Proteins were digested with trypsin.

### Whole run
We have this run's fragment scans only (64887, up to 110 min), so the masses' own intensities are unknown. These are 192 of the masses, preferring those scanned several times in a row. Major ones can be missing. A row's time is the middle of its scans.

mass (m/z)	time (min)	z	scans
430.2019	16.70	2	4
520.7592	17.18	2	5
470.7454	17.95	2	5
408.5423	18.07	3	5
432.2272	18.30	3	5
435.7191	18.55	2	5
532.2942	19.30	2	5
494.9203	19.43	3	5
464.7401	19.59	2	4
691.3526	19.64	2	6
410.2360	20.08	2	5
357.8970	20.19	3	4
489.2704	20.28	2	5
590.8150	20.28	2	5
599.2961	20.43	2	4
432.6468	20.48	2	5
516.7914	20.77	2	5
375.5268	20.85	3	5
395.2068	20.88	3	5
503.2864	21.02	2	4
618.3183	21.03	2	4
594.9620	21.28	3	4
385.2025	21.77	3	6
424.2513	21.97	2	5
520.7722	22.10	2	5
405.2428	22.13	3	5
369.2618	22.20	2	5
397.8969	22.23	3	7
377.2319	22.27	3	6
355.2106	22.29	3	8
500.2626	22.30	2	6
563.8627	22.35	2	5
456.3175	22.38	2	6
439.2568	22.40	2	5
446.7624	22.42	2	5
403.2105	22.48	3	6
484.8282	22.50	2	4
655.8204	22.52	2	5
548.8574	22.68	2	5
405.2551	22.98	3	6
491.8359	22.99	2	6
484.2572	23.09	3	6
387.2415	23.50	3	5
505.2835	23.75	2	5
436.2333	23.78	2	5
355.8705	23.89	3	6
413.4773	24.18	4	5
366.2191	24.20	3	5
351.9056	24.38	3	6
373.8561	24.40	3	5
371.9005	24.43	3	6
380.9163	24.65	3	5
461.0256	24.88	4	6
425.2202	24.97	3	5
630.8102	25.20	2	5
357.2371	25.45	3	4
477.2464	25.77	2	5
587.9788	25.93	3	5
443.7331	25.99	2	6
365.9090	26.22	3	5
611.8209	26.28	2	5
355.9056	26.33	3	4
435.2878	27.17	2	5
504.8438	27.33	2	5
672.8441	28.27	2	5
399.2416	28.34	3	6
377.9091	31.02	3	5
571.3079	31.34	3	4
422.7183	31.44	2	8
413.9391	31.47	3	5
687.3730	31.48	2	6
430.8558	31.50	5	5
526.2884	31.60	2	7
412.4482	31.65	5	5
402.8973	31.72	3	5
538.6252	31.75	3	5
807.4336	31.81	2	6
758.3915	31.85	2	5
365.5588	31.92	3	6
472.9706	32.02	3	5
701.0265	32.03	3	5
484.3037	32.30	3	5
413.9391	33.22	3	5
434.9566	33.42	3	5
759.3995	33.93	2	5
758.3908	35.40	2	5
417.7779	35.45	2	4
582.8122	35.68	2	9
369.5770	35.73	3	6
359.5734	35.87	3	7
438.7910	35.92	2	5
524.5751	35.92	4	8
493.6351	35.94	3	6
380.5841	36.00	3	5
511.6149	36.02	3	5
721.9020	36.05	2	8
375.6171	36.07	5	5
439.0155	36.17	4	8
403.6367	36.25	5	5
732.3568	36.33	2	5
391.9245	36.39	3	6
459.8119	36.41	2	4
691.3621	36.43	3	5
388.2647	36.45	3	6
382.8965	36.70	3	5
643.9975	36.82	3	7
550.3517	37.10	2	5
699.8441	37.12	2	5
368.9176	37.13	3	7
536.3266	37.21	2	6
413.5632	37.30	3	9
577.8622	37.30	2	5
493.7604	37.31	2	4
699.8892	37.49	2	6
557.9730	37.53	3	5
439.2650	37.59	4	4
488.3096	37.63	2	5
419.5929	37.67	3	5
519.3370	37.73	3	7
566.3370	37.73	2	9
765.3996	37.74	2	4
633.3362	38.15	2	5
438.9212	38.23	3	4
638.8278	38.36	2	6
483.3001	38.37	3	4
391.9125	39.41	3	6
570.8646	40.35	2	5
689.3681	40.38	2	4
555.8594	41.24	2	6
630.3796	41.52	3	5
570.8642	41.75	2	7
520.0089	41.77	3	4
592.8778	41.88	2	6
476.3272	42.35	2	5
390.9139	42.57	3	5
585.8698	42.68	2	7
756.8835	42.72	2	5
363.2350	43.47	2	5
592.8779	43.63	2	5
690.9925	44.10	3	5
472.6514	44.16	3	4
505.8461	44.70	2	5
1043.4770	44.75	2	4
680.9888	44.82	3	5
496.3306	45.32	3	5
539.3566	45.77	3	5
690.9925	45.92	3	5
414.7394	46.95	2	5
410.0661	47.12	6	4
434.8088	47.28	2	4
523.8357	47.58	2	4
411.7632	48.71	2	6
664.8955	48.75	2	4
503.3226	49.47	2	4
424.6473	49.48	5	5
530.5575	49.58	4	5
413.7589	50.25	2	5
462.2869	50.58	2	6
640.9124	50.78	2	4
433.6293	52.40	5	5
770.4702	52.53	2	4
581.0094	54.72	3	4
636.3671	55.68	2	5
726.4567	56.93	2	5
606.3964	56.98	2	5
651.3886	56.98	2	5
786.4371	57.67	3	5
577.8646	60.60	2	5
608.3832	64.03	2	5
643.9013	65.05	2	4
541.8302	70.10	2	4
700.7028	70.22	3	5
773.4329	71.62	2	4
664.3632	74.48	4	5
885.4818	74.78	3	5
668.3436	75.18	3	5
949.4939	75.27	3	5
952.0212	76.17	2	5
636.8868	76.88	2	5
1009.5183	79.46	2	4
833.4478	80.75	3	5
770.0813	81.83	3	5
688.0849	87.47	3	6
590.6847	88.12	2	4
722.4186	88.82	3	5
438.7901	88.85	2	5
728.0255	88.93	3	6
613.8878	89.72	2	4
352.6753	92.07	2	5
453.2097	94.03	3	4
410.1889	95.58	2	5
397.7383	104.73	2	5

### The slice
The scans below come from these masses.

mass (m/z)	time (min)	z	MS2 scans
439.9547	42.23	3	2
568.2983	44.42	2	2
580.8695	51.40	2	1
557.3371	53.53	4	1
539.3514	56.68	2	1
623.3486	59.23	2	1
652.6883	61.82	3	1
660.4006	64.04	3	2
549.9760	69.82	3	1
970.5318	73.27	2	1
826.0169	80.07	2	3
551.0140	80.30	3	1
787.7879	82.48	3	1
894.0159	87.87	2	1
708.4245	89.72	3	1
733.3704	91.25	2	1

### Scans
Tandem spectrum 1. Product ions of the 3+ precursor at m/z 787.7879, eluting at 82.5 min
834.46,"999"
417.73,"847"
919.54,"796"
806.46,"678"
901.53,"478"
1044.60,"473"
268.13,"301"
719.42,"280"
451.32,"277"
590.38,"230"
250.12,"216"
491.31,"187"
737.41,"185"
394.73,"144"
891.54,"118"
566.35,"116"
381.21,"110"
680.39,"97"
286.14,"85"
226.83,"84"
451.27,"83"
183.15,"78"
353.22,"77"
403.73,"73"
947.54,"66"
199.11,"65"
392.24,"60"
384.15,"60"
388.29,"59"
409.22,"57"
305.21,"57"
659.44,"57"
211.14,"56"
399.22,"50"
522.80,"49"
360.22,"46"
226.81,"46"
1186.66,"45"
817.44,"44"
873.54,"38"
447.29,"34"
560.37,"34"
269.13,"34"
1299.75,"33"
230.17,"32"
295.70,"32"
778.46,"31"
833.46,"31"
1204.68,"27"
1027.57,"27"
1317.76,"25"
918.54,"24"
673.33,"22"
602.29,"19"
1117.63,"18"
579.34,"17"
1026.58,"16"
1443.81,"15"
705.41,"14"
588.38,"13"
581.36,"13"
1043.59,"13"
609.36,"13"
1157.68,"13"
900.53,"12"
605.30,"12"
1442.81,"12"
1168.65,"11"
Peaks accounted for: 451.32 [y1] | 566.35 [y2] | 680.39 [y3] | 737.41 [y4] | 834.46 [y5] | 417.73 [y5(2+)] | 947.54 [y6] | 1044.60 [y7] | 522.80 [y7(2+)] | 1157.68 [y8] | 579.34 [y8(2+)] | 1442.81 [y11] | 778.46 [y12(2+)] | 392.24 [b1] | 491.31 [b2] | 590.38 [b3] | 719.42 [b4] | 806.46 [b5] | 919.54 [b6] | 1117.63 [b8] | 1204.68 [b9] | 1317.76 [b10] | 817.44 [y5-NH3] | 409.22 [y5-NH3(2+)] | 1026.58 [y7-H2O] | 1027.57 [y7-NH3] | 901.53 [b6-H2O] | 1186.66 [b9-H2O] | 1299.75 [b10-H2O] | 891.54 [a6] | 183.15 [int IP-CO] | 199.11 [int PT] | 211.14 [int IP] | 268.13 [int PTS-H2O] | 286.14 [int PTS] | 384.15 [int PGND] | 399.22 [int SIPT] | 609.36 [int PTSLPL] | 305.21 [whole tag] | 1443.81 [y11 iso1]
Proposed peptides:
#1 [TMTpro]-SVVESIPTSLPLPGNDK[TMTpro]: 99%

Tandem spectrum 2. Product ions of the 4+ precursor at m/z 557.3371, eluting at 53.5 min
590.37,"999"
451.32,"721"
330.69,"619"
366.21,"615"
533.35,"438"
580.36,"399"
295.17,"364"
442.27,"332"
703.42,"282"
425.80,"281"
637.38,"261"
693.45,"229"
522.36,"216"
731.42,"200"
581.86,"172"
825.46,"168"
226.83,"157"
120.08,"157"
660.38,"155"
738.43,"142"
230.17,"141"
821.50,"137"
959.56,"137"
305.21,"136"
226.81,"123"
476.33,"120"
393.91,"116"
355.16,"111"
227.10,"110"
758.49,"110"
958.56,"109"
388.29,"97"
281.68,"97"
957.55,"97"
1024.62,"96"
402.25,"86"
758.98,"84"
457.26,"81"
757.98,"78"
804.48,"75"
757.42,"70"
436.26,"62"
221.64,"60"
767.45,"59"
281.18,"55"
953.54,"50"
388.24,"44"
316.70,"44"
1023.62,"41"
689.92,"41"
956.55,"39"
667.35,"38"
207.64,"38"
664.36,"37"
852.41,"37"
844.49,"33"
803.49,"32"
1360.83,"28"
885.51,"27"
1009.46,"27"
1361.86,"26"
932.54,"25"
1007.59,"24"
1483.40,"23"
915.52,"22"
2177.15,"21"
Peaks accounted for: 451.32 [y1] | 580.36 [y2] | 693.45 [y3] | 821.50 [y4] | 425.80 [b2(2+)] | 476.33 [b3(2+)] | 533.35 [b4(2+)] | 590.37 [b5(2+)] | 703.42 [b7(2+)] | 767.45 [b8(2+)] | 281.68 [y2-H2O(2+)] | 803.49 [y4-H2O] | 804.48 [y4-NH3] | 402.25 [y4-H2O(2+)] | 932.54 [y5-H2O] | 581.86 [b5-NH3(2+)] | 227.10 [int PE] | 355.16 [int PEQ] | 305.21 [whole tag]
Proposed peptides:
#1 [TMTpro]-LK[TMTpro]TNNPEQLEK[TMTpro]: 99%

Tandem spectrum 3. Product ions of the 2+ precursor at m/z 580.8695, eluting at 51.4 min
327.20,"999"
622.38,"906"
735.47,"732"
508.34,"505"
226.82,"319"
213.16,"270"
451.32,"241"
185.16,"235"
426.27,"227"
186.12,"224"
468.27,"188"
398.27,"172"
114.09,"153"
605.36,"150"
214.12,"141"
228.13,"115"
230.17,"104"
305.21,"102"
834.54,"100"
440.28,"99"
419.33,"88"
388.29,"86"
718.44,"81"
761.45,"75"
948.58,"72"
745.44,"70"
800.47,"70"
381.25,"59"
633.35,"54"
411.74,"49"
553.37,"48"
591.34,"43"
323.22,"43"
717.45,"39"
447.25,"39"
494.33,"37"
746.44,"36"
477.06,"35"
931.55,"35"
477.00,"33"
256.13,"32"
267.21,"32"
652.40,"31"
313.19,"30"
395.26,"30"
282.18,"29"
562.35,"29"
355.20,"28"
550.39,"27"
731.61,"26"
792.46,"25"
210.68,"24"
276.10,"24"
Peaks accounted for: 451.32 [y1] | 508.34 [y2] | 622.38 [y3] | 735.47 [y4] | 834.54 [y5] | 948.58 [y6] | 213.16 [b2] | 327.20 [b3] | 426.27 [b4] | 605.36 [y3-NH3] | 718.44 [y4-NH3] | 931.55 [y6-NH3] | 185.16 [a2] | 398.27 [a4] | 186.12 [int NV-CO] | 214.12 [int NV] | 228.13 [int IN] | 440.28 [int INVI] | 305.21 [whole tag]
Proposed peptides:
#1 VINVINGK[TMTpro]: 99%

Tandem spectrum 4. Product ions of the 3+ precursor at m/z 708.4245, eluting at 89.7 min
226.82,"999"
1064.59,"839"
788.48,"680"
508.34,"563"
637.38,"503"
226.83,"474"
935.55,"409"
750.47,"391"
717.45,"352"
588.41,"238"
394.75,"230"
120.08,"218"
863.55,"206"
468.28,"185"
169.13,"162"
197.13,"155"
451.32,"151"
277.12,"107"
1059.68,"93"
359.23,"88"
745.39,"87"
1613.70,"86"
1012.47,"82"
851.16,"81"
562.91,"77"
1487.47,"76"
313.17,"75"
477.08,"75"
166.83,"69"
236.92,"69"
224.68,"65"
Peaks accounted for: 451.32 [y1] | 508.34 [y2] | 637.38 [y3] | 750.47 [y4] | 863.55 [y5] | 1059.68 [y7] | 588.41 [b3] | 717.45 [b4] | 788.48 [b5] | 935.55 [b6] | 1064.59 [b7] | 169.13 [int PV-CO] | 197.13 [int PV] | 277.12 [int FE] | 120.08 [imm(F)]
Proposed peptides:
#1 [TMTpro]-LGIQ[Deamidated]AFEPVLIEGK[TMTpro]: 99%

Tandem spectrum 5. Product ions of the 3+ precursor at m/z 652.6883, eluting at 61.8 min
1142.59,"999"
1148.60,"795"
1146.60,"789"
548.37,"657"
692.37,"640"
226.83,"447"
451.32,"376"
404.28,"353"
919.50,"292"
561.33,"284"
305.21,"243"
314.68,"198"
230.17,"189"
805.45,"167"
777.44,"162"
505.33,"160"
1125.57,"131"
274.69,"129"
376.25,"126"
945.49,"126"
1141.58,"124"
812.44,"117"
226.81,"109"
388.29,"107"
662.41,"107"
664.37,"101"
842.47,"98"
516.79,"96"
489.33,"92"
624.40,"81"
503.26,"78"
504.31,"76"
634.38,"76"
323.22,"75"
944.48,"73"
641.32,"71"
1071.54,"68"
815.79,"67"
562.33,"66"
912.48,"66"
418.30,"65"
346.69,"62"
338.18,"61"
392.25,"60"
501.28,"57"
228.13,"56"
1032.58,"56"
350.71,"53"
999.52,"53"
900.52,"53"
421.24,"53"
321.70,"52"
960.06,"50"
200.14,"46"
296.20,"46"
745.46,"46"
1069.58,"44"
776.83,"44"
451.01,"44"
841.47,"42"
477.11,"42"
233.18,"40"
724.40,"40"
Peaks accounted for: 451.32 [y1] | 548.37 [y2] | 274.69 [y2(2+)] | 662.41 [y3] | 777.44 [y4] | 376.25 [b1] | 504.31 [b2] | 561.33 [b3] | 692.37 [b4] | 805.45 [b5] | 919.50 [b6] | 1032.58 [b7] | 664.37 [a4] | 305.21 [whole tag]
Proposed peptides:
#1 [TMTpro]-AQGMINLM[Oxidation]DNPK[TMTpro]: 99%

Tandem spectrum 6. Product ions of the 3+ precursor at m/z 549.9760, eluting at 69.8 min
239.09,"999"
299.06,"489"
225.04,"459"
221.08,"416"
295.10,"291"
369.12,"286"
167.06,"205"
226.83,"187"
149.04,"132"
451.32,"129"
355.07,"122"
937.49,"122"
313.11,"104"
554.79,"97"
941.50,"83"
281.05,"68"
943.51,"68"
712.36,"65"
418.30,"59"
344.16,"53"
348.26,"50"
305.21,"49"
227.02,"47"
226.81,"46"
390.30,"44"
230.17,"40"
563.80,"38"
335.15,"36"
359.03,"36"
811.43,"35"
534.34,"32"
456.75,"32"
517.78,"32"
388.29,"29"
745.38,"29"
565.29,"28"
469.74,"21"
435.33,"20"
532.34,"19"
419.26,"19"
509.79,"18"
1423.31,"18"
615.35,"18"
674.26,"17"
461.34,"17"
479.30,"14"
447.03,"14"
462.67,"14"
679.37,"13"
Peaks accounted for: none
Proposed peptides: unknown

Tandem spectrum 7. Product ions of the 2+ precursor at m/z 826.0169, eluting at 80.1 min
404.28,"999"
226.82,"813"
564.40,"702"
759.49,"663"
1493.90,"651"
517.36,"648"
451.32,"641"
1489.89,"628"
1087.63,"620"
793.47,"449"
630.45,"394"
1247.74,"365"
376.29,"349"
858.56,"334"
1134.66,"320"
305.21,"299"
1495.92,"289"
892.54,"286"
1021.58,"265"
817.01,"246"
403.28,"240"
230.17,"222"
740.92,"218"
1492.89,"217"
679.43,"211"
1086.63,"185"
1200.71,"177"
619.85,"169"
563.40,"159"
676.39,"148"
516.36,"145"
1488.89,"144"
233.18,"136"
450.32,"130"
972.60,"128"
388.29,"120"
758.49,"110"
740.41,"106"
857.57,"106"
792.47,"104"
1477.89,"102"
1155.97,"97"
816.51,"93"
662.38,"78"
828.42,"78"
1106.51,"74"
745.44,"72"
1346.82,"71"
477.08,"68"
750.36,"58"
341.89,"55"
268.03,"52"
Peaks accounted for: 451.32 [y1] | 564.40 [y2] | 679.43 [y3] | 793.47 [y4] | 892.54 [y5] | 1021.58 [y6] | 1134.66 [y7] | 1247.74 [y8] | 404.28 [b1] | 517.36 [b2] | 630.45 [b3] | 759.49 [b4] | 858.56 [b5] | 972.60 [b6] | 1087.63 [b7] | 1200.71 [b8] | 376.29 [a1] | 817.01 [precursor-H2O(2+)] | 305.21 [whole tag]
Proposed peptides:
#1 [TMTpro]-VILEVNDLK[TMTpro]: 99%

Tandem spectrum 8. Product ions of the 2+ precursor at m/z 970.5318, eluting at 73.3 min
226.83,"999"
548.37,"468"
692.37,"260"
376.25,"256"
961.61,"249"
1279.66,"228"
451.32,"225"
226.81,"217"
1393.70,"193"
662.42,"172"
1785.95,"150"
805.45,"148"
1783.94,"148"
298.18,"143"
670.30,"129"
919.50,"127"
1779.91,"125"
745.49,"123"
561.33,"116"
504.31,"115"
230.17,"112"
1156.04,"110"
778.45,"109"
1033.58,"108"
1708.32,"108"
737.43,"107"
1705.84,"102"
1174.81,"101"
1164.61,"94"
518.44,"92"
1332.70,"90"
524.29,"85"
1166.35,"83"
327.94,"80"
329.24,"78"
Against scan 5, this peptide measures about 15.99 Da lighter. Shared peaks include scan 5's b2, b3, b4, b5, b6, y1, y2 and y3.
Peaks accounted for: 451.32 [y1] | 548.37 [y2] | 662.42 [y3] | 376.25 [b1] | 504.31 [b2] | 561.33 [b3] | 692.37 [b4] | 805.45 [b5] | 919.50 [b6]
Proposed peptides:
#1 [TMTpro]-AQGMINLMDNPK[TMTpro]: 99%

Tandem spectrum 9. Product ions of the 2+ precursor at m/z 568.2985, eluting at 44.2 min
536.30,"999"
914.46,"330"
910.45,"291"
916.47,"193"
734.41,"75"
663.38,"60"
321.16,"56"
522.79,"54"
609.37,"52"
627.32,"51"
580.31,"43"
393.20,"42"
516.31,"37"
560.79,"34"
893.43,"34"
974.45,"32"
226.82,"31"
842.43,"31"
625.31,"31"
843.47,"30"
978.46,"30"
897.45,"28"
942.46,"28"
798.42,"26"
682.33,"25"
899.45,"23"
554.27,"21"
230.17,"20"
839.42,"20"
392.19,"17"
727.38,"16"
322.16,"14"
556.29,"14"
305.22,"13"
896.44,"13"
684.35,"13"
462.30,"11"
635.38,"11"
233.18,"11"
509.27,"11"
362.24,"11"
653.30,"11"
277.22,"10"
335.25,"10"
Peaks accounted for: 556.29 [y4] | 627.32 [y5] | 362.24 [b1] | 509.27 [b2] | 580.31 [b3] | 727.38 [b4] | 798.42 [b5] | 321.16 [y2-NH3] | 392.19 [y3-NH3] | 516.31 [b3-CH4SO] | 663.38 [b4-CH4SO] | 734.41 [b5-CH4SO] | 536.30 [precursor-CH4SO(2+)] | 305.22 [whole tag]
Proposed peptides:
#1 [TMTpro]-GM[Oxidation]AFAYR: 90%

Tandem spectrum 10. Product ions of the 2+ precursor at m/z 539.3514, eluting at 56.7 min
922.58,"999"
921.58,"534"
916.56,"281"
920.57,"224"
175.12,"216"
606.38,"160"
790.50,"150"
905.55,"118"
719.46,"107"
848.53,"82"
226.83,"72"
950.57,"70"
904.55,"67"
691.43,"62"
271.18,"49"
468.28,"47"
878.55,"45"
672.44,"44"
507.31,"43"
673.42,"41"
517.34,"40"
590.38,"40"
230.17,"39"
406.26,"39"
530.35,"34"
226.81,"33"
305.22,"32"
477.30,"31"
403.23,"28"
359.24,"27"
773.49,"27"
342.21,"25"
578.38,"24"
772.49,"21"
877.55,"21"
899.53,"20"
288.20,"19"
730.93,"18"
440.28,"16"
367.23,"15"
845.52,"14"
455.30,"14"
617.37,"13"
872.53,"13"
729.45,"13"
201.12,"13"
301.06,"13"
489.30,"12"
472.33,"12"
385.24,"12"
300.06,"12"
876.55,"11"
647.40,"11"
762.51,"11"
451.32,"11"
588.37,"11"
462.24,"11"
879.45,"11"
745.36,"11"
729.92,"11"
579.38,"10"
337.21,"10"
Peaks accounted for: 175.12 [y1] | 288.20 [y2] | 359.24 [y3] | 472.33 [y4] | 672.44 [y6] | 406.26 [b1] | 507.31 [b2] | 606.38 [b3] | 719.46 [b4] | 790.50 [b5] | 271.18 [y2-NH3] | 342.21 [y3-NH3] | 455.30 [y4-NH3] | 489.30 [b2-H2O] | 588.37 [b3-H2O] | 772.49 [b5-H2O] | 578.38 [a3] | 530.35 [precursor-H2O(2+)] | 385.24 [int TVIA] | 305.22 [whole tag]
Proposed peptides:
#1 [TMTpro]-TTVIALR: 99%

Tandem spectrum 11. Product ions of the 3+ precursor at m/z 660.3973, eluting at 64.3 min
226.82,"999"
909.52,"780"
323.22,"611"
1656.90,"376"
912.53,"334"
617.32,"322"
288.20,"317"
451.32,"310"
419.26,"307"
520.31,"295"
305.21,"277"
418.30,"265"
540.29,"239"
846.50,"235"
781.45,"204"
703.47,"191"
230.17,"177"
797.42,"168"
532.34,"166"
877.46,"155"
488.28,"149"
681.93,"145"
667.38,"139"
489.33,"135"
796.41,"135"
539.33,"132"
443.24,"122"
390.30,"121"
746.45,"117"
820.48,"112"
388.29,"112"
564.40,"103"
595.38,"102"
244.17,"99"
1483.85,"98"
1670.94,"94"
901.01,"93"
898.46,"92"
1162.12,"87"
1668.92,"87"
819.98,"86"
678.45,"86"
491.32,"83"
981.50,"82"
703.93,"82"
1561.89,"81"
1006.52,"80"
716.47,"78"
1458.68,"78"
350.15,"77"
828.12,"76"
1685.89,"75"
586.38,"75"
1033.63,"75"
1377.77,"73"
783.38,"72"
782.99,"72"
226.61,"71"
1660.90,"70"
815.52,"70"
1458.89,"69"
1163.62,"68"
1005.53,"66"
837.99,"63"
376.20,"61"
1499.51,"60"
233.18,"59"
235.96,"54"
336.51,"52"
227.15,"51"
Peaks accounted for: 288.20 [y2] | 488.28 [y4] | 617.32 [y5] | 1377.77 [y10] | 1561.89 [y12] | 781.45 [y12(2+)] | 418.30 [b1] | 489.33 [b2] | 716.47 [b5] | 815.52 [b6] | 681.93 [b8(2+)] | 746.45 [b9(2+)] | 846.50 [b11(2+)] | 837.99 [b11-NH3(2+)] | 390.30 [a1] | 305.21 [whole tag]
Proposed peptides:
#1 [TMTpro]-IALGGVK[TMTpro]DEAEIR: 99%

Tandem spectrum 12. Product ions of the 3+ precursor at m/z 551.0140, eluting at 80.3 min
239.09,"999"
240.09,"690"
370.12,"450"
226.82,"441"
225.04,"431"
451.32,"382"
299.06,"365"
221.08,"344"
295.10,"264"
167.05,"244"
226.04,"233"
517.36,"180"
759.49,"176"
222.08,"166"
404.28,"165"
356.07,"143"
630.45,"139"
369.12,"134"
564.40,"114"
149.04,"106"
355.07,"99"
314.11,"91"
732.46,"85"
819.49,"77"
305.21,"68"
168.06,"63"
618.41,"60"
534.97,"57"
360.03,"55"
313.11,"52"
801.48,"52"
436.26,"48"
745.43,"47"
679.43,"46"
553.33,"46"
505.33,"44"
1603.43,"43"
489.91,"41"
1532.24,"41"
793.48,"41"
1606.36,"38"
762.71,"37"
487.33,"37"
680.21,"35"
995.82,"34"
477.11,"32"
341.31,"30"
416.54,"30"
The same neutral mass as scan 7, in a different charge state and at about the same time. Shared peaks include scan 7's b1, b2, b3, b4, y1, y2, y3 and y4.
Peaks accounted for: 451.32 [y1] | 564.40 [y2] | 679.43 [y3] | 793.48 [y4] | 404.28 [b1] | 517.36 [b2] | 630.45 [b3] | 759.49 [b4] | 305.21 [whole tag]
Proposed peptides:
#1 [TMTpro]-VILEVNDLK[TMTpro]: 99%

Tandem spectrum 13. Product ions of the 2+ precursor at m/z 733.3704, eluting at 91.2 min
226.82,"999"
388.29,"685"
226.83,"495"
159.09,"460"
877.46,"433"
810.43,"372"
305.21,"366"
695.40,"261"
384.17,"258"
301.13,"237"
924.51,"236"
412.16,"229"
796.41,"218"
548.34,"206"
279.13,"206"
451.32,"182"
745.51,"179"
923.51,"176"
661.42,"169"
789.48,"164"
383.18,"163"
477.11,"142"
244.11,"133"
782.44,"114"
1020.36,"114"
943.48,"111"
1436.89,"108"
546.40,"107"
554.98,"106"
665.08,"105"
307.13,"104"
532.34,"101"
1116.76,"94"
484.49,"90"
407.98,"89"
Peaks accounted for: none
Proposed peptides: not identified

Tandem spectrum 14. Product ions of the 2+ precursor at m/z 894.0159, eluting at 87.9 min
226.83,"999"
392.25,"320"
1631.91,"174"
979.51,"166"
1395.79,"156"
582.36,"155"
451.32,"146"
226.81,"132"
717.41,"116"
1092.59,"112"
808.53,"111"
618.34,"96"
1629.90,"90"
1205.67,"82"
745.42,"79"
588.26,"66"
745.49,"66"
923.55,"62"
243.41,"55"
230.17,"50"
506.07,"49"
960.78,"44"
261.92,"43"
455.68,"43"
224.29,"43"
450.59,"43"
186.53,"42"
Peaks accounted for: 451.32 [y1] | 582.36 [y2] | 808.53 [y4] | 923.55 [y5] | 1395.79 [y9] | 392.25 [b1] | 618.34 [b3] | 717.41 [b4] | 979.51 [b6] | 1092.59 [b7] | 1205.67 [b8] | 588.26 [int PEVFN[Deamidated]]
Proposed peptides:
#1 [TMTpro]-SPEVFN[Deamidated]LIMK[TMTpro]: 99%

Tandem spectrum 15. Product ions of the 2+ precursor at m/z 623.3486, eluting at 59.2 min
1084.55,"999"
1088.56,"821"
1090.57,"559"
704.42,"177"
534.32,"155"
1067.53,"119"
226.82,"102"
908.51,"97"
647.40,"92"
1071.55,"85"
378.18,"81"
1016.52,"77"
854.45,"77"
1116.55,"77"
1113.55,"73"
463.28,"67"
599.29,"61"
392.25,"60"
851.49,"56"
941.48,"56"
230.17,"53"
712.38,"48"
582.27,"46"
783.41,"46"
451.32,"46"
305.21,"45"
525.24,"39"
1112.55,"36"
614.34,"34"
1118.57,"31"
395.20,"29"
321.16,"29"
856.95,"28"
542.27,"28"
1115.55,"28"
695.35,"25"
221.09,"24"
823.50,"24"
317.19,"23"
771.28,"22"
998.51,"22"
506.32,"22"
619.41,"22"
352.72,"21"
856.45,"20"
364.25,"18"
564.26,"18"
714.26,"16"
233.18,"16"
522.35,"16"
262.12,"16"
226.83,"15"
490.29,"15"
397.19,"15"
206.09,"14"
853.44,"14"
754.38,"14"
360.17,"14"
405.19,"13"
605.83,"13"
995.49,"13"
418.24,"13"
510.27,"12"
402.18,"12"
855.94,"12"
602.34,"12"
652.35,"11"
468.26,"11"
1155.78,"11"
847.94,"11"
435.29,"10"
Peaks accounted for: 395.20 [y3] | 542.27 [y4] | 599.29 [y5] | 712.38 [y6] | 783.41 [y7] | 854.45 [y8] | 392.25 [b1] | 463.28 [b2] | 534.32 [b3] | 647.40 [b4] | 704.42 [b5] | 851.49 [b6] | 908.51 [b7] | 321.16 [y2-NH3] | 378.18 [y3-NH3] | 525.24 [y4-NH3] | 582.27 [y5-NH3] | 695.35 [y6-NH3] | 364.25 [a1] | 435.29 [a2] | 506.32 [a3] | 619.41 [a4] | 823.50 [a6] | 614.34 [precursor-H2O(2+)] | 262.12 [int GFG] | 305.21 [whole tag]
Proposed peptides:
#1 [TMTpro]-SAALGFGYR: 99%

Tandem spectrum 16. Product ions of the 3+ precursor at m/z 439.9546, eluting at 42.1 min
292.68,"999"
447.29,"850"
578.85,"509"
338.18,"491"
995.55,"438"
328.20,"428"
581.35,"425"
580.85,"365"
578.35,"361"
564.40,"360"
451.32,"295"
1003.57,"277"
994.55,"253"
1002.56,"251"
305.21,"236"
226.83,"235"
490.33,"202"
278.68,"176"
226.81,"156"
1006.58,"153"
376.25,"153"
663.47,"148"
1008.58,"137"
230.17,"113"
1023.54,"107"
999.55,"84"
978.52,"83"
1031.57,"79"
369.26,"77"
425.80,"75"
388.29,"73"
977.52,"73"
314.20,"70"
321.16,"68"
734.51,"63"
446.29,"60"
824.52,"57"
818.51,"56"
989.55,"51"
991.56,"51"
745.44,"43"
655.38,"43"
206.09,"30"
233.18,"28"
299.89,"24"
Peaks accounted for: 451.32 [y1] | 564.40 [y2] | 663.47 [y3] | 734.51 [y4] | 376.25 [b1] | 447.29 [b2] | 292.68 [b3(2+)] | 655.38 [b4] | 328.20 [b4(2+)] | 305.21 [whole tag]
Proposed peptides:
#1 [TMTpro]-AAHAVLK[TMTpro]: 99%

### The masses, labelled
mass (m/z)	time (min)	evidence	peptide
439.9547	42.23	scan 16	[TMTpro]-AAHAVLK[TMTpro]
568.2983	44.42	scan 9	[TMTpro]-GM[Oxidation]AFAYR
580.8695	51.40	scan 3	VINVINGK[TMTpro]
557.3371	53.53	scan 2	[TMTpro]-LK[TMTpro]TNNPEQLEK[TMTpro]
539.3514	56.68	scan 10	[TMTpro]-TTVIALR
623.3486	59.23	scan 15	[TMTpro]-SAALGFGYR
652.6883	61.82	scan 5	[TMTpro]-AQGMINLM[Oxidation]DNPK[TMTpro]
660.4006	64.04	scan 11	[TMTpro]-IALGGVK[TMTpro]DEAEIR
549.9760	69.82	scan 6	unknown
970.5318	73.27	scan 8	[TMTpro]-AQGMINLMDNPK[TMTpro]
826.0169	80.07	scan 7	[TMTpro]-VILEVNDLK[TMTpro]
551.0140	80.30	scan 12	[TMTpro]-VILEVNDLK[TMTpro]
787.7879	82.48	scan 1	[TMTpro]-SVVESIPTSLPLPGNDK[TMTpro]
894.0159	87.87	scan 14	[TMTpro]-SPEVFN[Deamidated]LIMK[TMTpro]
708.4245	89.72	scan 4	[TMTpro]-LGIQ[Deamidated]AFEPVLIEGK[TMTpro]
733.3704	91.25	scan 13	unknown